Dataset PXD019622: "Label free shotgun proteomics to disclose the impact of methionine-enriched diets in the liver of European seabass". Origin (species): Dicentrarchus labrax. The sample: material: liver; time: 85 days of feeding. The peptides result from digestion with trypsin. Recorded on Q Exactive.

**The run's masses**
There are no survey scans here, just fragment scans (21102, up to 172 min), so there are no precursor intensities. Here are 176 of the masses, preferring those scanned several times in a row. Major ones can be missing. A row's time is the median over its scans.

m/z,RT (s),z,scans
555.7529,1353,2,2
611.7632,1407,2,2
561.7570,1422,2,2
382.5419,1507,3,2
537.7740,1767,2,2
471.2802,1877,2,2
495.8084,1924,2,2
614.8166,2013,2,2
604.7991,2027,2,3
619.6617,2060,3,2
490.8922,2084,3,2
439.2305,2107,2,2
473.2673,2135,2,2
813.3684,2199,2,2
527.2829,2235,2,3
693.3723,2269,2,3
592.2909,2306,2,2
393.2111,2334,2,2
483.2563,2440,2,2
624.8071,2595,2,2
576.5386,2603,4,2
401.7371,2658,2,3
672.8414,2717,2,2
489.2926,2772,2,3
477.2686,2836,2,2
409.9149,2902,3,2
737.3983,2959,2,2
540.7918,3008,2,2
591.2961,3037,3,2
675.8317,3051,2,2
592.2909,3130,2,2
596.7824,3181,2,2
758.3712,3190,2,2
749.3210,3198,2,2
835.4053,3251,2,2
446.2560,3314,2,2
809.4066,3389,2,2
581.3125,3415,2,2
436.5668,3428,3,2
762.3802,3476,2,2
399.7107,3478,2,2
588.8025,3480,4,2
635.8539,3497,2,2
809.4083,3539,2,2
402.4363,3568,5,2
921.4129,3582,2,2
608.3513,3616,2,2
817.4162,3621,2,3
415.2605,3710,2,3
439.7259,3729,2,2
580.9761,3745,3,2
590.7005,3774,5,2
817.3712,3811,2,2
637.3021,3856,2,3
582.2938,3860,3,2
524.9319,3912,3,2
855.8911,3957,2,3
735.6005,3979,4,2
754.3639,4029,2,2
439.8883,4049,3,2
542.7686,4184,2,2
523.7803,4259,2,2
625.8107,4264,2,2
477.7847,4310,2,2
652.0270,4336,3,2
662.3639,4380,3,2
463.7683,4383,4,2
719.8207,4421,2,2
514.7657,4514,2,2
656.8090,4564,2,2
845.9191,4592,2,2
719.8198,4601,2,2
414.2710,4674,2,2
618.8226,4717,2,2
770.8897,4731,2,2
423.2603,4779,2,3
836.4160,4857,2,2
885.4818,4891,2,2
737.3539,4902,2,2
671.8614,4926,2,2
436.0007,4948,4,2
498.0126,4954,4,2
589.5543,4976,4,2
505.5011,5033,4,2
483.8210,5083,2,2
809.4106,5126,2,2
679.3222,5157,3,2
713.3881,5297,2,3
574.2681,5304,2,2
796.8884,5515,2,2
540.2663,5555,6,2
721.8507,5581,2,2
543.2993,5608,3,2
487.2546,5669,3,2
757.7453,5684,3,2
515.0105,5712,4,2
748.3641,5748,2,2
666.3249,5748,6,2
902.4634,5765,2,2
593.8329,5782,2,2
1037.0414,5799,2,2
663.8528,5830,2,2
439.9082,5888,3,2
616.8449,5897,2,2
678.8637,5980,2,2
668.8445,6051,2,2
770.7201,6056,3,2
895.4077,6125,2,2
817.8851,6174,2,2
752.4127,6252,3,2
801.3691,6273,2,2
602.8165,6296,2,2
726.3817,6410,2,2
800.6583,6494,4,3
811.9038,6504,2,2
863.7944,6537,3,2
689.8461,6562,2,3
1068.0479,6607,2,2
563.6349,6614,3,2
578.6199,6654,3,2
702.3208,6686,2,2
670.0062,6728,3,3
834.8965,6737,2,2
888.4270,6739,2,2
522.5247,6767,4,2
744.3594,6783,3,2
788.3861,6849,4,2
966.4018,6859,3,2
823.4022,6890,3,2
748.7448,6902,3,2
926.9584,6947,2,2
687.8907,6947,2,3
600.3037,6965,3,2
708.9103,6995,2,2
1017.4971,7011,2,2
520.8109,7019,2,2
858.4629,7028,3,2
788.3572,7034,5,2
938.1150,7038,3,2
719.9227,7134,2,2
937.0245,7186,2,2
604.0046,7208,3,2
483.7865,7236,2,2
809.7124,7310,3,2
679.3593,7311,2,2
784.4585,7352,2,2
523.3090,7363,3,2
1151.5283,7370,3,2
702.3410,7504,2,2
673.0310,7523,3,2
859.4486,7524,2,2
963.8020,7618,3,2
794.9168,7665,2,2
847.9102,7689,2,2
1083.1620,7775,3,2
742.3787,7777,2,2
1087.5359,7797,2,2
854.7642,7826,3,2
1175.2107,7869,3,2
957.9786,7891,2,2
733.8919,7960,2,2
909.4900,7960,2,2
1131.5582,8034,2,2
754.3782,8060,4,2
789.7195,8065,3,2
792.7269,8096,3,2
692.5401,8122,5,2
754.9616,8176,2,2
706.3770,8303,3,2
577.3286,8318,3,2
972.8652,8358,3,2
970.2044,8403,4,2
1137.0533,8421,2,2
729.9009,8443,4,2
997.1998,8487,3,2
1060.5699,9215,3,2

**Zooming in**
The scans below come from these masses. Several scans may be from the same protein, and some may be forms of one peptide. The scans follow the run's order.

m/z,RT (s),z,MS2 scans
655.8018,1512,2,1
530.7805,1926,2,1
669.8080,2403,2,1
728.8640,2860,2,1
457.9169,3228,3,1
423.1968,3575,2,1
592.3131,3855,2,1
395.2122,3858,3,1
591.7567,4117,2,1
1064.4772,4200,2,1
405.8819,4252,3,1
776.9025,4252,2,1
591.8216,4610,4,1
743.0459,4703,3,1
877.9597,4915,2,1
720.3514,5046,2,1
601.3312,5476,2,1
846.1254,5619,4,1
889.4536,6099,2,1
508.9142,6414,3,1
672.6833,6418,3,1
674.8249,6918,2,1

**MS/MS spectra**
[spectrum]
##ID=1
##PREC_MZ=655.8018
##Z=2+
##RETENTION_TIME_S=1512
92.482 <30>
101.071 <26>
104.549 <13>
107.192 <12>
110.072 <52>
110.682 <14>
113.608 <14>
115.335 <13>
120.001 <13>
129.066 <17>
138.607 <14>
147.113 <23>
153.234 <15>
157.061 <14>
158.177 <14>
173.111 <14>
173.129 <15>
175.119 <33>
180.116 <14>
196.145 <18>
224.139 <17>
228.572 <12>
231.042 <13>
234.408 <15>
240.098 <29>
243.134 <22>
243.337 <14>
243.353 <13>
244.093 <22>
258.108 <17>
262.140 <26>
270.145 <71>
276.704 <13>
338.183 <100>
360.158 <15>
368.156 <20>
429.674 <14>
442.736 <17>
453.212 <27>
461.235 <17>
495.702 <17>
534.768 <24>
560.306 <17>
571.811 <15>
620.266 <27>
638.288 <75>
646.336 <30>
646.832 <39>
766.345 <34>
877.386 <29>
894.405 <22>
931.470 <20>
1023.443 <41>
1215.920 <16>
First choice: SSIEQQGQDYR
Assignment confidence: very high, 99%
Protein: Keratin 93 (krt94, A0A8C4ILG3) (or a close relative)
Annotation:
imm Q 101.071
b2-H2O 157.061
y1 175.119
b3-H2O 270.145
y2 338.183
y3 453.212
y5-H2O 620.266
y5 638.288
y6 766.345
y7-NH3 877.386
y7 894.405
y8 1023.443

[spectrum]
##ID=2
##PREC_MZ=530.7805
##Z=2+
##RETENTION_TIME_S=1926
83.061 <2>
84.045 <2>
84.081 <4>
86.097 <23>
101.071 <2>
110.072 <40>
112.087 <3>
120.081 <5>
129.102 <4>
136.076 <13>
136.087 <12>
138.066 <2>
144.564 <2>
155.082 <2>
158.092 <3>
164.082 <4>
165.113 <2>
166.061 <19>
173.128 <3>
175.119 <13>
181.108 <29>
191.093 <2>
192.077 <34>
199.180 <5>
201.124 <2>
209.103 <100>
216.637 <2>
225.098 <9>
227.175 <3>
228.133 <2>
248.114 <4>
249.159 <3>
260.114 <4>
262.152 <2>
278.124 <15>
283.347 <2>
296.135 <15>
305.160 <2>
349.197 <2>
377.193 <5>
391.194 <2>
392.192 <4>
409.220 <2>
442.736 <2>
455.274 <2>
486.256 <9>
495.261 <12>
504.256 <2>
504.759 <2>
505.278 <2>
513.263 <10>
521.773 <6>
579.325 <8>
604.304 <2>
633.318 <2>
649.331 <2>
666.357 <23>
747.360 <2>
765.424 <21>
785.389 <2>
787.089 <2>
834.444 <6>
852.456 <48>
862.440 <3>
First choice: AHSVSGLSFR
Assignment confidence: very high, 99%
Protein: Keratin 93 (krt94, A0A8C4ILG3) (or a close relative)
Annotation:
imm L/I 86.097
imm H 110.072
imm R-NH3 112.087
imm F 120.081
y1-NH3 158.092
int(LS-CO) 173.128
y1 175.119
a2 181.108
b2-H2O 191.093
int(LS) 201.124
b2 209.103
int(HS) 225.098
b3-H2O 278.124
b3 296.135
y2-NH3 305.160
b4-H2O 377.193
y3-NH3 392.192
y3 409.220
y9-H2O^2+ 486.256
y9^2+ 495.261
y4-NH3 505.278
parent-H2O^2+ 521.773
y5 579.325
y6-NH3 649.331
y6 666.357
y7 765.424
y8-H2O 834.444
y8 852.456

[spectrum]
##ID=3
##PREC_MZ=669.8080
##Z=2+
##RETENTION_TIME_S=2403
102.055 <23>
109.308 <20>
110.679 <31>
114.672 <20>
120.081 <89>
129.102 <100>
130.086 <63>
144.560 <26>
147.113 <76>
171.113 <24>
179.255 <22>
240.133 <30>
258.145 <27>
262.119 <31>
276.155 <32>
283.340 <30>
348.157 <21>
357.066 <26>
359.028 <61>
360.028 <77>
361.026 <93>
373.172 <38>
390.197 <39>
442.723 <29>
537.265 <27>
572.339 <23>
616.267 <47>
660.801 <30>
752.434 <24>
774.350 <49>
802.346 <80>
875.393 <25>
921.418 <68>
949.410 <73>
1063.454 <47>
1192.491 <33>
First choice: RDQESWFNEK
Assignment confidence: very high, 99%
Protein: Keratin 93 (krt94, A0A8C4ILG3) (or a close relative)
Annotation:
imm E 102.055
imm F 120.081
y1-H2O 129.102
y1-NH3 130.086
y1 147.113
y2-H2O 258.145
int(FN) 262.119
y2 276.155
y3-NH3 373.172
y3 390.197
y4 537.265
b5 616.267
parent-H2O^2+ 660.801
a6 774.350
b6 802.346
a7 921.418
b7 949.410
b8 1063.454
b9 1192.491

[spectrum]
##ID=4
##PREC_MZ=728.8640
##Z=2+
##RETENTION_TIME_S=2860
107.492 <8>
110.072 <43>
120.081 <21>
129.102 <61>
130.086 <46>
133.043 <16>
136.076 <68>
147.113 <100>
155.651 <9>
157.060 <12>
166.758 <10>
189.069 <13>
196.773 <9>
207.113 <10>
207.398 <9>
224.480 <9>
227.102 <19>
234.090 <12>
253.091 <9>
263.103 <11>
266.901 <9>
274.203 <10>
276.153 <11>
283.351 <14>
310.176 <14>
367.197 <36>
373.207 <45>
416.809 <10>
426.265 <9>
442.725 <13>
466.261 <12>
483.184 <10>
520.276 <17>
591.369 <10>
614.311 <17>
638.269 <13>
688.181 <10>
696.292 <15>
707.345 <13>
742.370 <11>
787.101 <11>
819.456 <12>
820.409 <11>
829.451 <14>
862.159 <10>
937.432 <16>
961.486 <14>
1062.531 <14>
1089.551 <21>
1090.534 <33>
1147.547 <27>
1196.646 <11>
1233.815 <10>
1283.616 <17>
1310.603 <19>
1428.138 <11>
First choice: C[Carbamidomethyl]TGYRPILEGYK
Assignment confidence: high, 90%
Protein: Xanthine dehydrogenase/oxidase (A0A8C4EW54)
Annotation:
y1-H2O 129.102
y1-NH3 130.086
a1 133.043
imm Y 136.076
y1 147.113
a2 234.090
y2 310.176
y3 367.197
b5 638.269
y7 819.456
b8 961.486
a9 1062.531
b9 1090.534
b10 1147.547
b11 1310.603

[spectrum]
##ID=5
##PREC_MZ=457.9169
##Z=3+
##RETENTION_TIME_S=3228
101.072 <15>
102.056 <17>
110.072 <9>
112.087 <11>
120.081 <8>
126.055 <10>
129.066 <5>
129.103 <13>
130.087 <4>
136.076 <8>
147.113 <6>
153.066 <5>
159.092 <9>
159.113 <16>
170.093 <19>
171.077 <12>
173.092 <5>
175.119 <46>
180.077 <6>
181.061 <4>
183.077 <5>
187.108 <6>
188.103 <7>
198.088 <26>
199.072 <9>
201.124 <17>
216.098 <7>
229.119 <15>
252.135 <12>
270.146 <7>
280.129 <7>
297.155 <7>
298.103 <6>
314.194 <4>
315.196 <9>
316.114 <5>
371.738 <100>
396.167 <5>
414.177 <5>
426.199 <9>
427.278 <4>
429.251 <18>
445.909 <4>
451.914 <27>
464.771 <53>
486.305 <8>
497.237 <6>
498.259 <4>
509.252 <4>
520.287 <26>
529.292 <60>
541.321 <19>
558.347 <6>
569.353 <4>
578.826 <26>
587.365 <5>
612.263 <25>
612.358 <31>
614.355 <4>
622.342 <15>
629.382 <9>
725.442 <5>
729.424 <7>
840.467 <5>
First choice: QSVEADIANLRR
Assignment confidence: very high, 99%
Protein: Keratin 93 (krt94, A0A8C4ILG3) (or a close relative)
Annotation:
a1 101.072
imm E 102.056
imm R-NH3 112.087
int(SV-CO) 159.113
y1 175.119
int(SV) 187.108
a2 188.103
b2-H2O 198.088
b2-NH3 199.072
int(VE-CO) 201.124
b2 216.098
int(VE) 229.119
b3-H2O 297.155
int(EAD-H2O) 298.103
y2-NH3 314.194
y5^2+ 315.196
int(EAD) 316.114
y6^2+ 371.738
b4-H2O 426.199
y3-NH3 427.278
y7^2+ 429.251
parent-H2O^3+ 451.914
y8^2+ 464.771
b5-H2O 497.237
y9-H2O^2+ 520.287
y9^2+ 529.292
y4-NH3 541.321
y4 558.347
y10^2+ 578.826
b6-H2O 612.263
y5-NH3 612.358
y11^2+ 622.342
y5 629.382
y6-NH3 725.442
y7-NH3 840.467

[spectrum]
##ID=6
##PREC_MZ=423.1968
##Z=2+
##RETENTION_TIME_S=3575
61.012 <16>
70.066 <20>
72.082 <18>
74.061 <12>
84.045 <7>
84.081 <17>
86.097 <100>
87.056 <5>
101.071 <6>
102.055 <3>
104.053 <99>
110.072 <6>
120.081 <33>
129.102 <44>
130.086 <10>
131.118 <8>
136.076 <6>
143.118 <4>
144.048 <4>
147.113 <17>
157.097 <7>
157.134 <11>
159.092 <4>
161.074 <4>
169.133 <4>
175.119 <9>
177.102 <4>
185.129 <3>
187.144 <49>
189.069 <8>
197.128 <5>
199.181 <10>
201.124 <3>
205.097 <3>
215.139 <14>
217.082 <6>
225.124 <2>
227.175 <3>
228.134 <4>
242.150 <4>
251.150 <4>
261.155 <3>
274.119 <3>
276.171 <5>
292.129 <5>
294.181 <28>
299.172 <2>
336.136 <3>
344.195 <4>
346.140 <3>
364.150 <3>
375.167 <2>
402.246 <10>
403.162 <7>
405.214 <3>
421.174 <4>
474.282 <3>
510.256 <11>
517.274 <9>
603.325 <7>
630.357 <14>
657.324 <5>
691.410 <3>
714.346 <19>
First choice: MGFSEFK
Assignment confidence: very high, 99%
Protein: Grancalcin (gca, A0A8P4KTW0)
Annotation:
imm E-H2O 84.045
imm K-NH3 84.081
imm E 102.055
imm M 104.053
imm F 120.081
y1-H2O 129.102
y1-NH3 130.086
y1 147.113
a2 161.074
b2 189.069
int(GFS-H2O) 274.119
y2-H2O 276.171
int(GFS) 292.129
y2 294.181
b3 336.136
int(FSE-H2O) 346.140
int(FSE) 364.150
y3-H2O 405.214
int(GFSE) 421.174
y4 510.256
y5 657.324
y6 714.346

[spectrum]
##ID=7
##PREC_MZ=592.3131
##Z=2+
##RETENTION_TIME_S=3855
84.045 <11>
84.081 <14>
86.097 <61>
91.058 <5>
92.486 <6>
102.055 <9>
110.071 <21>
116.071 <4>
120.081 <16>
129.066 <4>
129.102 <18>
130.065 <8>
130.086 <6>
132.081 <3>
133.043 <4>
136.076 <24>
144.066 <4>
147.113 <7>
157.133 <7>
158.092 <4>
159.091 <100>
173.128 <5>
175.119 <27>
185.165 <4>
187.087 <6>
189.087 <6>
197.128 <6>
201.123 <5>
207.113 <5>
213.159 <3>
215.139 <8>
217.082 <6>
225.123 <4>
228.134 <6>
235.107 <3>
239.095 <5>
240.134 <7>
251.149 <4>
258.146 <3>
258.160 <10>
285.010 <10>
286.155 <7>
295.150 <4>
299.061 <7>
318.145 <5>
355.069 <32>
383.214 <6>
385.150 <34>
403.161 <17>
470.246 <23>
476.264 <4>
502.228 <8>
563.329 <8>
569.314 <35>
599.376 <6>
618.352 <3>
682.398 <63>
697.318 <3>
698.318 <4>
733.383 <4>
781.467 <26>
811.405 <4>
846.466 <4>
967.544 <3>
First choice: DTWVLVSAHR
Assignment confidence: very high, 99%
Protein: Galactose-1-phosphate uridylyltransferase (galt, A0A8P4GG93)
Annotation:
imm L/I 86.097
imm H 110.071
y1-NH3 158.092
imm W 159.091
y1 175.119
int(VL-CO) 185.165
a2 189.087
int(VL) 213.159
b2 217.082
int(VSA-H2O) 240.134
int(VSA) 258.146
int(WV-CO) 258.160
int(WV) 286.155
y2-NH3 295.150
y3 383.214
b3-H2O 385.150
b3 403.161
y4 470.246
b4 502.228
y5 569.314
y6 682.398
y7 781.467
y8 967.544

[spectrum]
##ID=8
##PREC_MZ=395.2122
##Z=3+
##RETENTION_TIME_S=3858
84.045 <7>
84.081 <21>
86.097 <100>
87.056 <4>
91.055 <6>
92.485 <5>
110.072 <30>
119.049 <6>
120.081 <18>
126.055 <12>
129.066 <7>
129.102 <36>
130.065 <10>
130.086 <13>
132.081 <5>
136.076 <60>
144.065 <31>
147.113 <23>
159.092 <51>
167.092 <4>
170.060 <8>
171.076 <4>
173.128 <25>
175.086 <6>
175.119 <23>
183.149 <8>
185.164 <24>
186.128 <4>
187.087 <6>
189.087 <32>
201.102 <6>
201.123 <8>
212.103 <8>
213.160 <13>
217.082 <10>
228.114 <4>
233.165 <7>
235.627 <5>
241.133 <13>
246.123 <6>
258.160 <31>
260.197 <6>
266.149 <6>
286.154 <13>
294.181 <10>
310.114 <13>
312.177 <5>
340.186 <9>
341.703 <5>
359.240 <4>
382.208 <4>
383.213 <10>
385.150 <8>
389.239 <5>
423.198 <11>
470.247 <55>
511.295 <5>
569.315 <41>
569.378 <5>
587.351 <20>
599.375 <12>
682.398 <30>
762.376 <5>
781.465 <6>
Same neutral mass as scan 7, at another charge and at about the same time. Recurring here: scan 7's b2, y1, y3, y4, y5, y6 and y7.
First choice: DTWVLVSAHR
Assignment confidence: very high, 99%
Protein: Galactose-1-phosphate uridylyltransferase (galt, A0A8P4GG93)
Annotation:
imm L/I 86.097
imm H 110.072
imm W 159.092
y1 175.119
int(VL-CO) 185.164
a2 189.087
int(VL) 213.160
b2 217.082
y4^2+ 235.627
int(WV-CO) 258.160
int(WV) 286.154
y2 312.177
y6^2+ 341.703
y3 383.213
b3-H2O 385.150
y4 470.247
y5 569.315
y6 682.398
y7 781.465

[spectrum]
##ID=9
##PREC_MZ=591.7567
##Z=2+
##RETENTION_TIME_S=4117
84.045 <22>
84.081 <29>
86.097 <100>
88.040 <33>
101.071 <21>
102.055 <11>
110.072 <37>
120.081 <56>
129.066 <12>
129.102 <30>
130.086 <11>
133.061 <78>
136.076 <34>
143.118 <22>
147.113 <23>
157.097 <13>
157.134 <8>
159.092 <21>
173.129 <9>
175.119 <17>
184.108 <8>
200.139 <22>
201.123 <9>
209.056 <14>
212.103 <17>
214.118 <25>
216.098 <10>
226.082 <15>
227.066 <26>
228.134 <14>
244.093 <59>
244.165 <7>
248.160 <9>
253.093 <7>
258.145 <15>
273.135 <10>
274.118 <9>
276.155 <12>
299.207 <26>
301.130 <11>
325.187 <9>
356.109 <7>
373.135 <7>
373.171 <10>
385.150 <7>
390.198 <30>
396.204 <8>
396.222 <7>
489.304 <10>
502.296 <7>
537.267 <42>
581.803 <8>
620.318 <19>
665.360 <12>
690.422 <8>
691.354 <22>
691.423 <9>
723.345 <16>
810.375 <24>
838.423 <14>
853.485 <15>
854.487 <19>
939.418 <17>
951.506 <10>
Against scan 3, this peptide measures about 156.10 Da lighter. Recurring here: that scan's y1, y2, y3 and y4.
First choice: DQESWFNEK
Assignment confidence: very high, 99%
Protein: Keratin 93 (krt94, A0A8C4ILG3) (or a close relative)
Annotation:
imm E-H2O 84.045
imm K-NH3 84.081
a1 88.040
imm Q 101.071
imm E 102.055
imm F 120.081
y1-H2O 129.102
y1-NH3 130.086
y1 147.113
imm W 159.092
a2 216.098
b2-H2O 226.082
b2-NH3 227.066
b2 244.093
y2-H2O 258.145
y2 276.155
b3-NH3 356.109
b3 373.135
y3-NH3 373.171
y3 390.198
y4 537.267
y5 723.345
y6 810.375
y7 939.418
Probable co-eluting peptide: QTLFASQVMR/2 at m/z 590.81, with y1 175.119, y5 620.318, y6 691.354, y7 838.423, y8 951.506

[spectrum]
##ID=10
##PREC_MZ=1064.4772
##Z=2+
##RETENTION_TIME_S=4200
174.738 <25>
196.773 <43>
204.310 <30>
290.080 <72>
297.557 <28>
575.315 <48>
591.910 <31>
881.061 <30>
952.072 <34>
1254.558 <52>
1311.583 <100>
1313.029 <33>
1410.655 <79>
First choice: EC[Carbamidomethyl]IESVVGADDYSQSQVNK
Assignment confidence: high, 90%
Protein: Dynein light chain Tctex-type 1 (LOC127378719, A0A8C4DER4)
Annotation:
b2 290.080
y5 575.315
y11 1254.558
y12 1311.583
y13 1410.655

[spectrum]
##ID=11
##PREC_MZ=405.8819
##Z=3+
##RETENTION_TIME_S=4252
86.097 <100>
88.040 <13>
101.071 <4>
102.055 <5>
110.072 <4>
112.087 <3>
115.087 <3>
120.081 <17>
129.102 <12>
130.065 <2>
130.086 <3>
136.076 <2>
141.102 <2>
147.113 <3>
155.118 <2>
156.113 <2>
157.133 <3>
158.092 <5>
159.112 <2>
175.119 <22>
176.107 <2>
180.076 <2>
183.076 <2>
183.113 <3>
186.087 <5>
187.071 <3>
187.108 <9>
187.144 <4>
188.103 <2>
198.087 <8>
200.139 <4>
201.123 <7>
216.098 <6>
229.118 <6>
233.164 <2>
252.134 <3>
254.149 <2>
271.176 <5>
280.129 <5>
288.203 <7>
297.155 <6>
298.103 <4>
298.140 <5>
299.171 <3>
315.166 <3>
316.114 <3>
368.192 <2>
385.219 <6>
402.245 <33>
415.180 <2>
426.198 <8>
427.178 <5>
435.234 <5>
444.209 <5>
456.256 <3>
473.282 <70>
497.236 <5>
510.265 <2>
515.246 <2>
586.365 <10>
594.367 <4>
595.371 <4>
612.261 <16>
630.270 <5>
Against scan 5, the neutral mass is about 156.11 Da lighter. Shared peaks include scan 5's b2 and y1. Moved by the same mass: scan 5's y4 to 402.245 (y3 here), y5 to 473.282 (y4 here).
First choice: QSVEADIANLR
Assignment confidence: very high, 99%
Protein: Keratin 93 (krt94, A0A8C4ILG3) (or a close relative)
Annotation:
imm L/I 86.097
imm D 88.040
a1 101.071
imm E 102.055
imm R-NH3 112.087
y1-NH3 158.092
int(SV-CO) 159.112
y1 175.119
int(AN) 186.087
int(AD) 187.071
int(SV) 187.108
a2 188.103
b2-H2O 198.087
int(VE-CO) 201.123
b2 216.098
int(VE) 229.118
y2-NH3 271.176
y2 288.203
b3-H2O 297.155
int(EAD-H2O) 298.103
b3-NH3 298.140
int(IAN) 299.171
b3 315.166
int(EAD) 316.114
y3-NH3 385.219
y3 402.245
int(VEAD) 415.180
b4-H2O 426.198
b4-NH3 427.178
b4 444.209
y4-NH3 456.256
y4 473.282
b5-H2O 497.236
b5 515.246
y5 586.365
b6-H2O 612.261
b6 630.270

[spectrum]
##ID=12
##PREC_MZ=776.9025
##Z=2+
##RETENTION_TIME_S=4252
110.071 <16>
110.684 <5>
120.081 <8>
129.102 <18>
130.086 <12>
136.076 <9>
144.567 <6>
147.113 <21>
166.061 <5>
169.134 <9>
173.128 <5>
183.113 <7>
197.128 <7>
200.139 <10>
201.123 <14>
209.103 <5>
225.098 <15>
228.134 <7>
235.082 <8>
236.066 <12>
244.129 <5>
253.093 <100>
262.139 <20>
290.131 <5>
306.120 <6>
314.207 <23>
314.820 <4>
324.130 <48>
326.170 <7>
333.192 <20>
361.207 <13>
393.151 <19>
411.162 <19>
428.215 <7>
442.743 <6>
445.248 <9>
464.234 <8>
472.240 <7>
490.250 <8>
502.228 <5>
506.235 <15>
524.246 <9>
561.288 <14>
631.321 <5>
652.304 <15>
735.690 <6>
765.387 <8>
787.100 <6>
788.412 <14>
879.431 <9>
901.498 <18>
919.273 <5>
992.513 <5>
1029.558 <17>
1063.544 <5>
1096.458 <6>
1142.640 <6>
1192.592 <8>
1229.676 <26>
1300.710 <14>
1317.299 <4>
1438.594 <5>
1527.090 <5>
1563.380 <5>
First choice: DHASIQINIAEVDK
Assignment confidence: very high, 99%
Protein: Small ribosomal subunit protein eS21 (A0A8C4DJ61)
Annotation:
imm H 110.071
y1-H2O 129.102
y1-NH3 130.086
y1 147.113
int(SI-CO) 173.128
int(SI-H2O) 183.113
int(IN-CO) 200.139
int(SI) 201.123
int(HA) 209.103
a2 225.098
int(IN) 228.134
b2-H2O 235.082
y2-H2O 244.129
b2 253.093
y2 262.139
b3-H2O 306.120
b3 324.130
y3 361.207
b4-H2O 393.151
b4 411.162
int(NIAE) 428.215
y8-NH3^2+ 442.743
y4-H2O 472.240
y4 490.250
b5-H2O 506.235
b5 524.246
y5 561.288
b6 652.304
b7 765.387
y7 788.412
b8 879.431
y8 901.498
b9 992.513
y9 1029.558
b10 1063.544
y10 1142.640
b11 1192.592
y11 1229.676
y12 1300.710

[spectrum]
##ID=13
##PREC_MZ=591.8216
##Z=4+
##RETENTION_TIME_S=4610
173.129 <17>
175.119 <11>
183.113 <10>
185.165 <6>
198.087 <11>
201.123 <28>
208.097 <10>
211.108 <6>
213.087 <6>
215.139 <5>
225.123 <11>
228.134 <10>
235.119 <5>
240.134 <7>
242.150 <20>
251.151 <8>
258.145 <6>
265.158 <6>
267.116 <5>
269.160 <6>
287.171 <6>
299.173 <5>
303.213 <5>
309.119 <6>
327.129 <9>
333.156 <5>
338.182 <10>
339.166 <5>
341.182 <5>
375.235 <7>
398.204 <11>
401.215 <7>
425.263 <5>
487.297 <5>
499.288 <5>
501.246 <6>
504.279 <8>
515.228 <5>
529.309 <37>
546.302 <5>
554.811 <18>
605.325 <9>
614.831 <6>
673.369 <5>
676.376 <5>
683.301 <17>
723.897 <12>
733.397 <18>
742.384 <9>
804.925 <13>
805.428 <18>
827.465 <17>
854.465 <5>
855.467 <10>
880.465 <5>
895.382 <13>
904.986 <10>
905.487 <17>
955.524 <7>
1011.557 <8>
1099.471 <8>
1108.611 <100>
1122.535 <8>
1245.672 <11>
First choice: LQGTGVTVYSLHPGVIHTELSR
Assignment confidence: very high, 99%
Protein: Retinol dehydrogenase 11 (LOC127351669, A0A8C4I411)
Annotation:
y1 175.119
b2-NH3 225.123
int(TGV-H2O) 240.134
b2 242.150
int(TGV) 258.145
b3 299.173
int(SLH) 338.182
y3 375.235
int(YSLH) 501.246
y4 504.279
y10-NH3^2+ 546.302
y10^2+ 554.811
y5 605.325
y11-NH3^2+ 614.831
y6 742.384
y14^2+ 804.925
y14^2+ isotope 805.428
y15^2+ 854.465
y7 855.467
y16^2+ 904.986
y16^2+ isotope 905.487
y9 1011.557
y10 1108.611
y11 1245.672

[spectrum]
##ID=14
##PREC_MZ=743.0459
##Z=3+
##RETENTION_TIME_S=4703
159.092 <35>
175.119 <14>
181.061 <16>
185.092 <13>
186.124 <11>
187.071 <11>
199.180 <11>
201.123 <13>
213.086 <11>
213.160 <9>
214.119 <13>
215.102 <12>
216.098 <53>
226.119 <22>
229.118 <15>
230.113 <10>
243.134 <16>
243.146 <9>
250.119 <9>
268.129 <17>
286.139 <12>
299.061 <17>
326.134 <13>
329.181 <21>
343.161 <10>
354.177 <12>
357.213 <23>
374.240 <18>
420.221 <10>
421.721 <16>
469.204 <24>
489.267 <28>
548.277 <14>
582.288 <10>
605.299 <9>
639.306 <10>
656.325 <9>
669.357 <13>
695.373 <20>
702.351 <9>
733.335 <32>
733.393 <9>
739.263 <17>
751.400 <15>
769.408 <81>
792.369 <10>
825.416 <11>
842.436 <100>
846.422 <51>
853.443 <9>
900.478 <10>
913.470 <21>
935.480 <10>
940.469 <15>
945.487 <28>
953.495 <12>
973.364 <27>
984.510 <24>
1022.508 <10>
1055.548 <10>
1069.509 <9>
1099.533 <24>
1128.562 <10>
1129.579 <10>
First choice: SQLTGTVNVEVDAAPQQDLNK
Assignment confidence: high, 90%
Protein: Keratin 93 (krt94, A0A8C4ILG3) (or a close relative)
Annotation:
b2 216.098
y2-H2O 243.146
int(VDA) 286.139
b3 329.181
int(NVE) 343.161
int(PQQ) 354.177
y3-NH3 357.213
y3 374.240
y7^2+ 421.721
int(PQQD) 469.204
y4 489.267
int(PQQDL) 582.288
b7-H2O 669.357
y7-NH3 825.416
y7 842.436
b9 900.478
y8 913.470
y9 984.510
y10 1099.533

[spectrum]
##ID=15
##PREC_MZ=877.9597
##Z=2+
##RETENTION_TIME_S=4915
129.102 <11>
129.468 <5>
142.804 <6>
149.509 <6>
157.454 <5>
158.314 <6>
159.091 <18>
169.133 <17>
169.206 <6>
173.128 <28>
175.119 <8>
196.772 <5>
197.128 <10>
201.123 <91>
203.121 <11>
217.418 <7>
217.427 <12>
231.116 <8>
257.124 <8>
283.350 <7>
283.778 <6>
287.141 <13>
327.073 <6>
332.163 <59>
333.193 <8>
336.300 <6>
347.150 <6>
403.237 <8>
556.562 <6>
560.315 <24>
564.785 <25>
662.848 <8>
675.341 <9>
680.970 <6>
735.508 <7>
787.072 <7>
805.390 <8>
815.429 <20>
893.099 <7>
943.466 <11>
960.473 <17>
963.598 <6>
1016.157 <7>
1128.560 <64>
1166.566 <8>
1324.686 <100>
First choice: TVMVPVPAGVEDGQTVR
Assignment confidence: very high, 99%
Protein: DnaJ homolog subfamily A member 3, mitochondrial (dnaja3a, A0A8C4GUG4)
Annotation:
int(VP-CO) 169.133
a2 173.128
y1 175.119
int(VP) 197.128
b2 201.123
int(VM-CO) 203.121
int(VM) 231.116
b3 332.163
y5 560.315
y11^2+ 564.785
y13^2+ 662.848
y6 675.341
y9 960.473
y11 1128.560
y13 1324.686

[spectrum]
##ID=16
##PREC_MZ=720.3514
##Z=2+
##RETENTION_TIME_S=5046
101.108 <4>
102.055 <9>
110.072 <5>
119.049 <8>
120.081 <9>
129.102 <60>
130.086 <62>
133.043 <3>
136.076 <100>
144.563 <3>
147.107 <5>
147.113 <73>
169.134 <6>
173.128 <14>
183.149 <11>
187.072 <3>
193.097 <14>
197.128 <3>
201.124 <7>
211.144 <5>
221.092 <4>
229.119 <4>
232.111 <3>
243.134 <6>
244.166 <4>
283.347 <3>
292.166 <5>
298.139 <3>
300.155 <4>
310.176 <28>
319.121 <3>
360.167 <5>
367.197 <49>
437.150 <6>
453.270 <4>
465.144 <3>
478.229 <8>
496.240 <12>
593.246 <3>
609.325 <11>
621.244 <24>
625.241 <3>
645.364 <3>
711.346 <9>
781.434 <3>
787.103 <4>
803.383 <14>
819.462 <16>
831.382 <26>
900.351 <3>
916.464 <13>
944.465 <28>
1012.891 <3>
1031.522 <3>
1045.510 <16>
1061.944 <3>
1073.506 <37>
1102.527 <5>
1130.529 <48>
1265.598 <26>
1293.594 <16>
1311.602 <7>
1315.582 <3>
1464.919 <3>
Relative to scan 4, this peptide measures about 17.03 Da lighter. The peaks in common include that scan's y1, y2, y3 and y7. Shifted by that mass: scan 4's b5 to 621.244, b8 to 944.465, b9 to 1073.506, b10 to 1130.529, b11 to 1293.594.
First choice: C[Pyro-carbamidomethyl]TGYRPILEGYK
Assignment confidence: moderate, 70%
Protein: Xanthine dehydrogenase/oxidase (A0A8C4EW54), if the peptide is right
Annotation:
imm K 101.108
imm E 102.055
y1-H2O 129.102
y1-NH3 130.086
imm Y 136.076
y1 147.113
int(PI-CO) 183.149
int(EG) 187.072
int(GY-CO) 193.097
int(PI) 211.144
int(GY) 221.092
int(LE) 243.134
y2-H2O 292.166
int(LEG) 300.155
y2 310.176
y3 367.197
a4 437.150
int(PILE) 453.270
b4 465.144
y4-H2O 478.229
y4 496.240
a5 593.246
y5 609.325
b5 621.244
parent-H2O^2+ 711.346
a7 803.383
y7 819.462
b7 831.382
b8 944.465
a9 1045.510
b9 1073.506
a10 1102.527
b10 1130.529
a11 1265.598
b11 1293.594

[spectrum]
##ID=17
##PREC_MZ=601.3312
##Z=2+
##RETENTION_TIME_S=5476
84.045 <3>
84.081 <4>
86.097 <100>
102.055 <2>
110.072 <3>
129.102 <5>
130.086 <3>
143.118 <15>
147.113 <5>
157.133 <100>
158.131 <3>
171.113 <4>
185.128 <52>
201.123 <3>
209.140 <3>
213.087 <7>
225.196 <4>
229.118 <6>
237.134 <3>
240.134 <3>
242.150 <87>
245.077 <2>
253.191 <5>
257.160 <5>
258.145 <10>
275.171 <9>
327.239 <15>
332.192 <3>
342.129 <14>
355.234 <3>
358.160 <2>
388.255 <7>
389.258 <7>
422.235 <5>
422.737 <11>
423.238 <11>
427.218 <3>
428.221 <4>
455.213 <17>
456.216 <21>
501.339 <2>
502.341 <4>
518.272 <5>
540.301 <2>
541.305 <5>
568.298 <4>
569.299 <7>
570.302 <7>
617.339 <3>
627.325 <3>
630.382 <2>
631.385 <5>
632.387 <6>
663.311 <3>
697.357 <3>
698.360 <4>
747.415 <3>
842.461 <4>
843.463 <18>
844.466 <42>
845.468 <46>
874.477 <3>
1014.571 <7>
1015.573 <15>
First choice: IDVSAVVWGQK
Assignment confidence: low, 40%
Other possibilities: IDVSAVVWQGK [very low, 35%]
Two adjacent residues could be the other way round.
Annotation for the first candidate:
imm Q-NH3 84.045
imm K-NH3 84.081
imm L/I 86.097
y1-H2O 129.102
y1-NH3 130.086
y1 147.113
a2 201.123
b2 229.118
y2-H2O 257.160
y2-NH3 258.145
y2 275.171
y3 332.192
y4 518.272
y5 617.339
y8 874.477

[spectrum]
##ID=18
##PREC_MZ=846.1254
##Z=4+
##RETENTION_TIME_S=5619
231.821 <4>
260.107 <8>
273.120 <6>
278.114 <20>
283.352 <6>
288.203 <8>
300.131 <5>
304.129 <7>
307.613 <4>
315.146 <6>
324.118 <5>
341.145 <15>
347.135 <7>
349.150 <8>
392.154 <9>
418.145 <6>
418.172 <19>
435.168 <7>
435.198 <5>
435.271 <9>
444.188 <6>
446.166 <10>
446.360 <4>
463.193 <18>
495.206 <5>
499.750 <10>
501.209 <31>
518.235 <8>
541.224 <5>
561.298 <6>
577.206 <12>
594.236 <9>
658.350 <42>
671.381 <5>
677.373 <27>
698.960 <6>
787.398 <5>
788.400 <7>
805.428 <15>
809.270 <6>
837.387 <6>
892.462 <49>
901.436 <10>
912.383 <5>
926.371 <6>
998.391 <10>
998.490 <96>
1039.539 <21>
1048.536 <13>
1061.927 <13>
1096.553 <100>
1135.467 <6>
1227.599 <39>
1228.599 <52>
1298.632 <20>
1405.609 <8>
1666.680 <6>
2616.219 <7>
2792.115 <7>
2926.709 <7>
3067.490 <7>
First choice: GAMMGC[Carbamidomethyl]SNPHPHC[Carbamidomethyl]QVWASNFLPNEPALSDR isolated at M+1
Assignment confidence: high, 90%
Protein: Galactose-1-phosphate uridylyltransferase (galt, A0A8P4GG93)
Annotation:
b3 260.107
y2-NH3 273.120
int(PNE) 341.145
int(SNF) 349.150
y9^2+ 499.750
y5 561.298
y6 658.350
y7 787.398
y7 isotope 788.400
b8 809.270
y8 901.436
y9 998.490
b19^2+ 1061.927
b20^2+ 1135.467

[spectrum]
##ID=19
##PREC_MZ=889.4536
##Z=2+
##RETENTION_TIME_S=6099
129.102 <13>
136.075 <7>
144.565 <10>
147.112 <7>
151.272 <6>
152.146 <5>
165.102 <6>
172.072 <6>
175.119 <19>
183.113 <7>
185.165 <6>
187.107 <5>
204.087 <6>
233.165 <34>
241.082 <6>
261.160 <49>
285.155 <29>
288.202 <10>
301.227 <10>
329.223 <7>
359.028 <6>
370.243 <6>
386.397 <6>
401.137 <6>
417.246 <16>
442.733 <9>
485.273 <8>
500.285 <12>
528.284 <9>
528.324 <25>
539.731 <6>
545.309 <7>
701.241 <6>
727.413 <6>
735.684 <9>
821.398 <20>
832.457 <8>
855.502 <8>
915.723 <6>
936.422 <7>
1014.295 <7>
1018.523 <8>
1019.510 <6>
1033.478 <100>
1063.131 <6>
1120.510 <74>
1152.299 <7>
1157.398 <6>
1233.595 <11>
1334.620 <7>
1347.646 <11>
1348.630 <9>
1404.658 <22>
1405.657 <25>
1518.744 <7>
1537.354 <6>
First choice: IFIGNLSPDTTSDELR
Assignment confidence: very high, 99%
Protein: RNA-binding protein 4.1 (rbm4.1, A0A8P4GSS4)
Annotation:
int(GN) 172.072
y1 175.119
a2 233.165
b2 261.160
int(IGN) 285.155
y2 288.202
y3 417.246
b5-NH3 528.284
b5 545.309
b7-H2O 727.413
y7 821.398
y8 936.422
y9 1033.478
y10 1120.510
y11 1233.595
y12 1347.646
y13 1404.658
y13 isotope 1405.657

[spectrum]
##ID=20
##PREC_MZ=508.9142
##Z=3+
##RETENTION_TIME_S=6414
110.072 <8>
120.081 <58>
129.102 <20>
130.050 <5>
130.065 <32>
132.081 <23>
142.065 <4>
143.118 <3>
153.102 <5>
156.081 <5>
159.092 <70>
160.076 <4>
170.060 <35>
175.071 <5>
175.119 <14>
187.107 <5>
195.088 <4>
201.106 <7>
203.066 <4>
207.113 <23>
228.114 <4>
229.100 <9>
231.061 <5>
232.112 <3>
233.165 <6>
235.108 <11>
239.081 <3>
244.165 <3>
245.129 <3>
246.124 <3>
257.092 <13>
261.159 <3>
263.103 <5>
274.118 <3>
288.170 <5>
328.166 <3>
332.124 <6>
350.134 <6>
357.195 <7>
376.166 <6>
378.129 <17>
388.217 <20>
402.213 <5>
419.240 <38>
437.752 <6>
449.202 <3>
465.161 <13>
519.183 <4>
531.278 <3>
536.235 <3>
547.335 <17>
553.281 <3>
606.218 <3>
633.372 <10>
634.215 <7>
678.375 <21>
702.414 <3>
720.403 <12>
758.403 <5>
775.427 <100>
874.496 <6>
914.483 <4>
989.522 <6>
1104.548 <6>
First choice: WSFDDVPMKPFR
Assignment confidence: very high, 99%
Protein: Protein BCCIP homolog (A0A8P4GI15)
Annotation:
imm F 120.081
imm W 159.092
y1 175.119
int(PM-CO) 201.106
int(DD-CO) 203.066
int(SF-CO) 207.113
int(PM) 229.100
int(DD) 231.061
int(SF) 235.108
int(PF) 245.129
a2 246.124
int(FD) 263.103
b2 274.118
int(VPM) 328.166
int(SFD-H2O) 332.124
int(SFD) 350.134
int(PMK) 357.195
int(FDD) 378.129
y6^2+ 388.217
y3-NH3 402.213
y3 419.240
y7^2+ 437.752
int(SFDD) 465.161
y4 547.335
y5 678.375
y6-NH3 758.403
y6 775.427
y7 874.496
y8 989.522
y9 1104.548

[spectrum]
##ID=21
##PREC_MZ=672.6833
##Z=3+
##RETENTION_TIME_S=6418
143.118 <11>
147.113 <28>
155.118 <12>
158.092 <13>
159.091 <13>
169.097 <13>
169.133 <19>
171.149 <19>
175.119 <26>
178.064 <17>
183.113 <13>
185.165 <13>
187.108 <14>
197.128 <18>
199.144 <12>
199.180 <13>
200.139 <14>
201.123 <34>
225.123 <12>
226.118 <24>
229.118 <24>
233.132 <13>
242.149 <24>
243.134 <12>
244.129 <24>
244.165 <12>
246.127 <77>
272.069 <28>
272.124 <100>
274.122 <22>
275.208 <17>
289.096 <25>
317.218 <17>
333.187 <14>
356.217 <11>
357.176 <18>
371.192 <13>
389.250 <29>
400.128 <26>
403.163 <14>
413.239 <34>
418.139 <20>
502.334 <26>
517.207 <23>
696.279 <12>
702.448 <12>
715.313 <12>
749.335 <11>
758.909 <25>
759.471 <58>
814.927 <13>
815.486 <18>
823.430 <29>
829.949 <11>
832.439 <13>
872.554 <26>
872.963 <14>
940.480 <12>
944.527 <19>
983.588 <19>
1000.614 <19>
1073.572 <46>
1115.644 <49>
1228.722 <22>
First choice: unassigned

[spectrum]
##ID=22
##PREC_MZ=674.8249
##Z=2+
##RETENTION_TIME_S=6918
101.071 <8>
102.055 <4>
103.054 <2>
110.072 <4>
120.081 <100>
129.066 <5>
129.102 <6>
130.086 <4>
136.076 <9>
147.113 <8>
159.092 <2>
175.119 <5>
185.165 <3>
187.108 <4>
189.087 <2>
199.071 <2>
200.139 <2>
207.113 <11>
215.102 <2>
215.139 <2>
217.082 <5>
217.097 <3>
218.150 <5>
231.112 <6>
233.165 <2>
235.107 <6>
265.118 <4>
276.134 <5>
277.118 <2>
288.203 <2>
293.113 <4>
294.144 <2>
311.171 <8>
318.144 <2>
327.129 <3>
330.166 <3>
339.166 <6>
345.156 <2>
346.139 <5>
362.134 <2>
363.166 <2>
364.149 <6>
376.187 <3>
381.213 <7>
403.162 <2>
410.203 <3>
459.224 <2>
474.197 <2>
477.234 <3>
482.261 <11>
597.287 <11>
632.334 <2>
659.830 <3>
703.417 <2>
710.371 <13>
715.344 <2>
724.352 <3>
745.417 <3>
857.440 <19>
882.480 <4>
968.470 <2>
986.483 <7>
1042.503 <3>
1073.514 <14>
First choice: GAFSEFLDTYAK
Assignment confidence: very high, 99%
Protein: Canalicular multispecific organic anion transporter 1 (abcc2, A0A8P4K7F6)
Annotation:
a2 101.071
imm E 102.055
imm F 120.081
b2 129.066
y1-H2O 129.102
y1-NH3 130.086
imm Y 136.076
y1 147.113
int(SE-CO) 189.087
int(SE-H2O) 199.071
y2-H2O 200.139
int(FS-CO) 207.113
int(SE) 217.082
int(FS-H2O) 217.097
y2 218.150
int(FS) 235.107
int(TY) 265.118
b3 276.134
int(EF) 277.118
int(LDT) 330.166
b4-H2O 345.156
int(FSE-H2O) 346.139
b4 363.166
int(FSE) 364.149
int(FLD) 376.187
y3 381.213
b5-H2O 474.197
int(SEFL) 477.234
y4 482.261
y5 597.287
y6 710.371
y7 857.440
y8-H2O 968.470
y8 986.483
y9 1073.514

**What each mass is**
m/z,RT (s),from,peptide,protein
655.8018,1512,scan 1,SSIEQQGQDYR,krt94 (or a close relative)
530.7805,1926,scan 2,AHSVSGLSFR,krt94 (or a close relative)
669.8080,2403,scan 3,RDQESWFNEK,krt94 (or a close relative)
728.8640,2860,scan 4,C[Carbamidomethyl]TGYRPILEGYK,Xanthine dehydrogenase/oxidase (A0A8C4EW54)
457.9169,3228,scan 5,QSVEADIANLRR,krt94 (or a close relative)
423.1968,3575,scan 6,MGFSEFK,gca
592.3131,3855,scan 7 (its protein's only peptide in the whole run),DTWVLVSAHR,galt (rests on one peptide)
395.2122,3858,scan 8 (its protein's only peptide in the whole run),DTWVLVSAHR,galt (rests on one peptide)
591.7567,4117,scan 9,DQESWFNEK,krt94 (or a close relative)
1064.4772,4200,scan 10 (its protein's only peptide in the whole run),EC[Carbamidomethyl]IESVVGADDYSQSQVNK,Dynein light chain Tctex-type 1 (A0A8C4DER4) (rests on one peptide)
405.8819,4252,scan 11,QSVEADIANLR,krt94 (or a close relative)
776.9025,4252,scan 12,DHASIQINIAEVDK,Small ribosomal subunit protein eS21 (A0A8C4DJ61)
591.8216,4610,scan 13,LQGTGVTVYSLHPGVIHTELSR,Retinol dehydrogenase 11 (A0A8C4I411)
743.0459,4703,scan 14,SQLTGTVNVEVDAAPQQDLNK,krt94 (or a close relative)
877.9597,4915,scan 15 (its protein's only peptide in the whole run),TVMVPVPAGVEDGQTVR,dnaja3a (rests on one peptide)
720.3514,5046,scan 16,C[Pyro-carbamidomethyl]TGYRPILEGYK (uncertain),"Xanthine dehydrogenase/oxidase (A0A8C4EW54), if the peptide is right"
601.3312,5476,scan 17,IDVSAVVWGQK (only a guess),-
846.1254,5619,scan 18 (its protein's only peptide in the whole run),GAMMGC[Carbamidomethyl]SNPHPHC[Carbamidomethyl]QVWASNFLPNEPALSDR isolated at M+1,galt (rests on one peptide)
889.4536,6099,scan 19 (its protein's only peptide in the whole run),IFIGNLSPDTTSDELR,rbm4.1 (rests on one peptide)
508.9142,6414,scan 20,WSFDDVPMKPFR,Protein BCCIP homolog (A0A8P4GI15)
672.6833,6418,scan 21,unknown,-
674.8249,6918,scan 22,GAFSEFLDTYAK,abcc2

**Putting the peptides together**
- Scans 1, 2, 3, 5, 9, 11 and 14: 7 peptides of Keratin 93 (krt94, A0A8C4ILG3). These scans cover residues 29-38, 177-188, 227-247, 265-274 and 354-364 of its 410 residues.
- Scans 7, 8 and 18: 2 peptides of Galactose-1-phosphate uridylyltransferase (galt, A0A8P4GG93). These scans cover residues 23-32 and 159-188 of its 423 residues.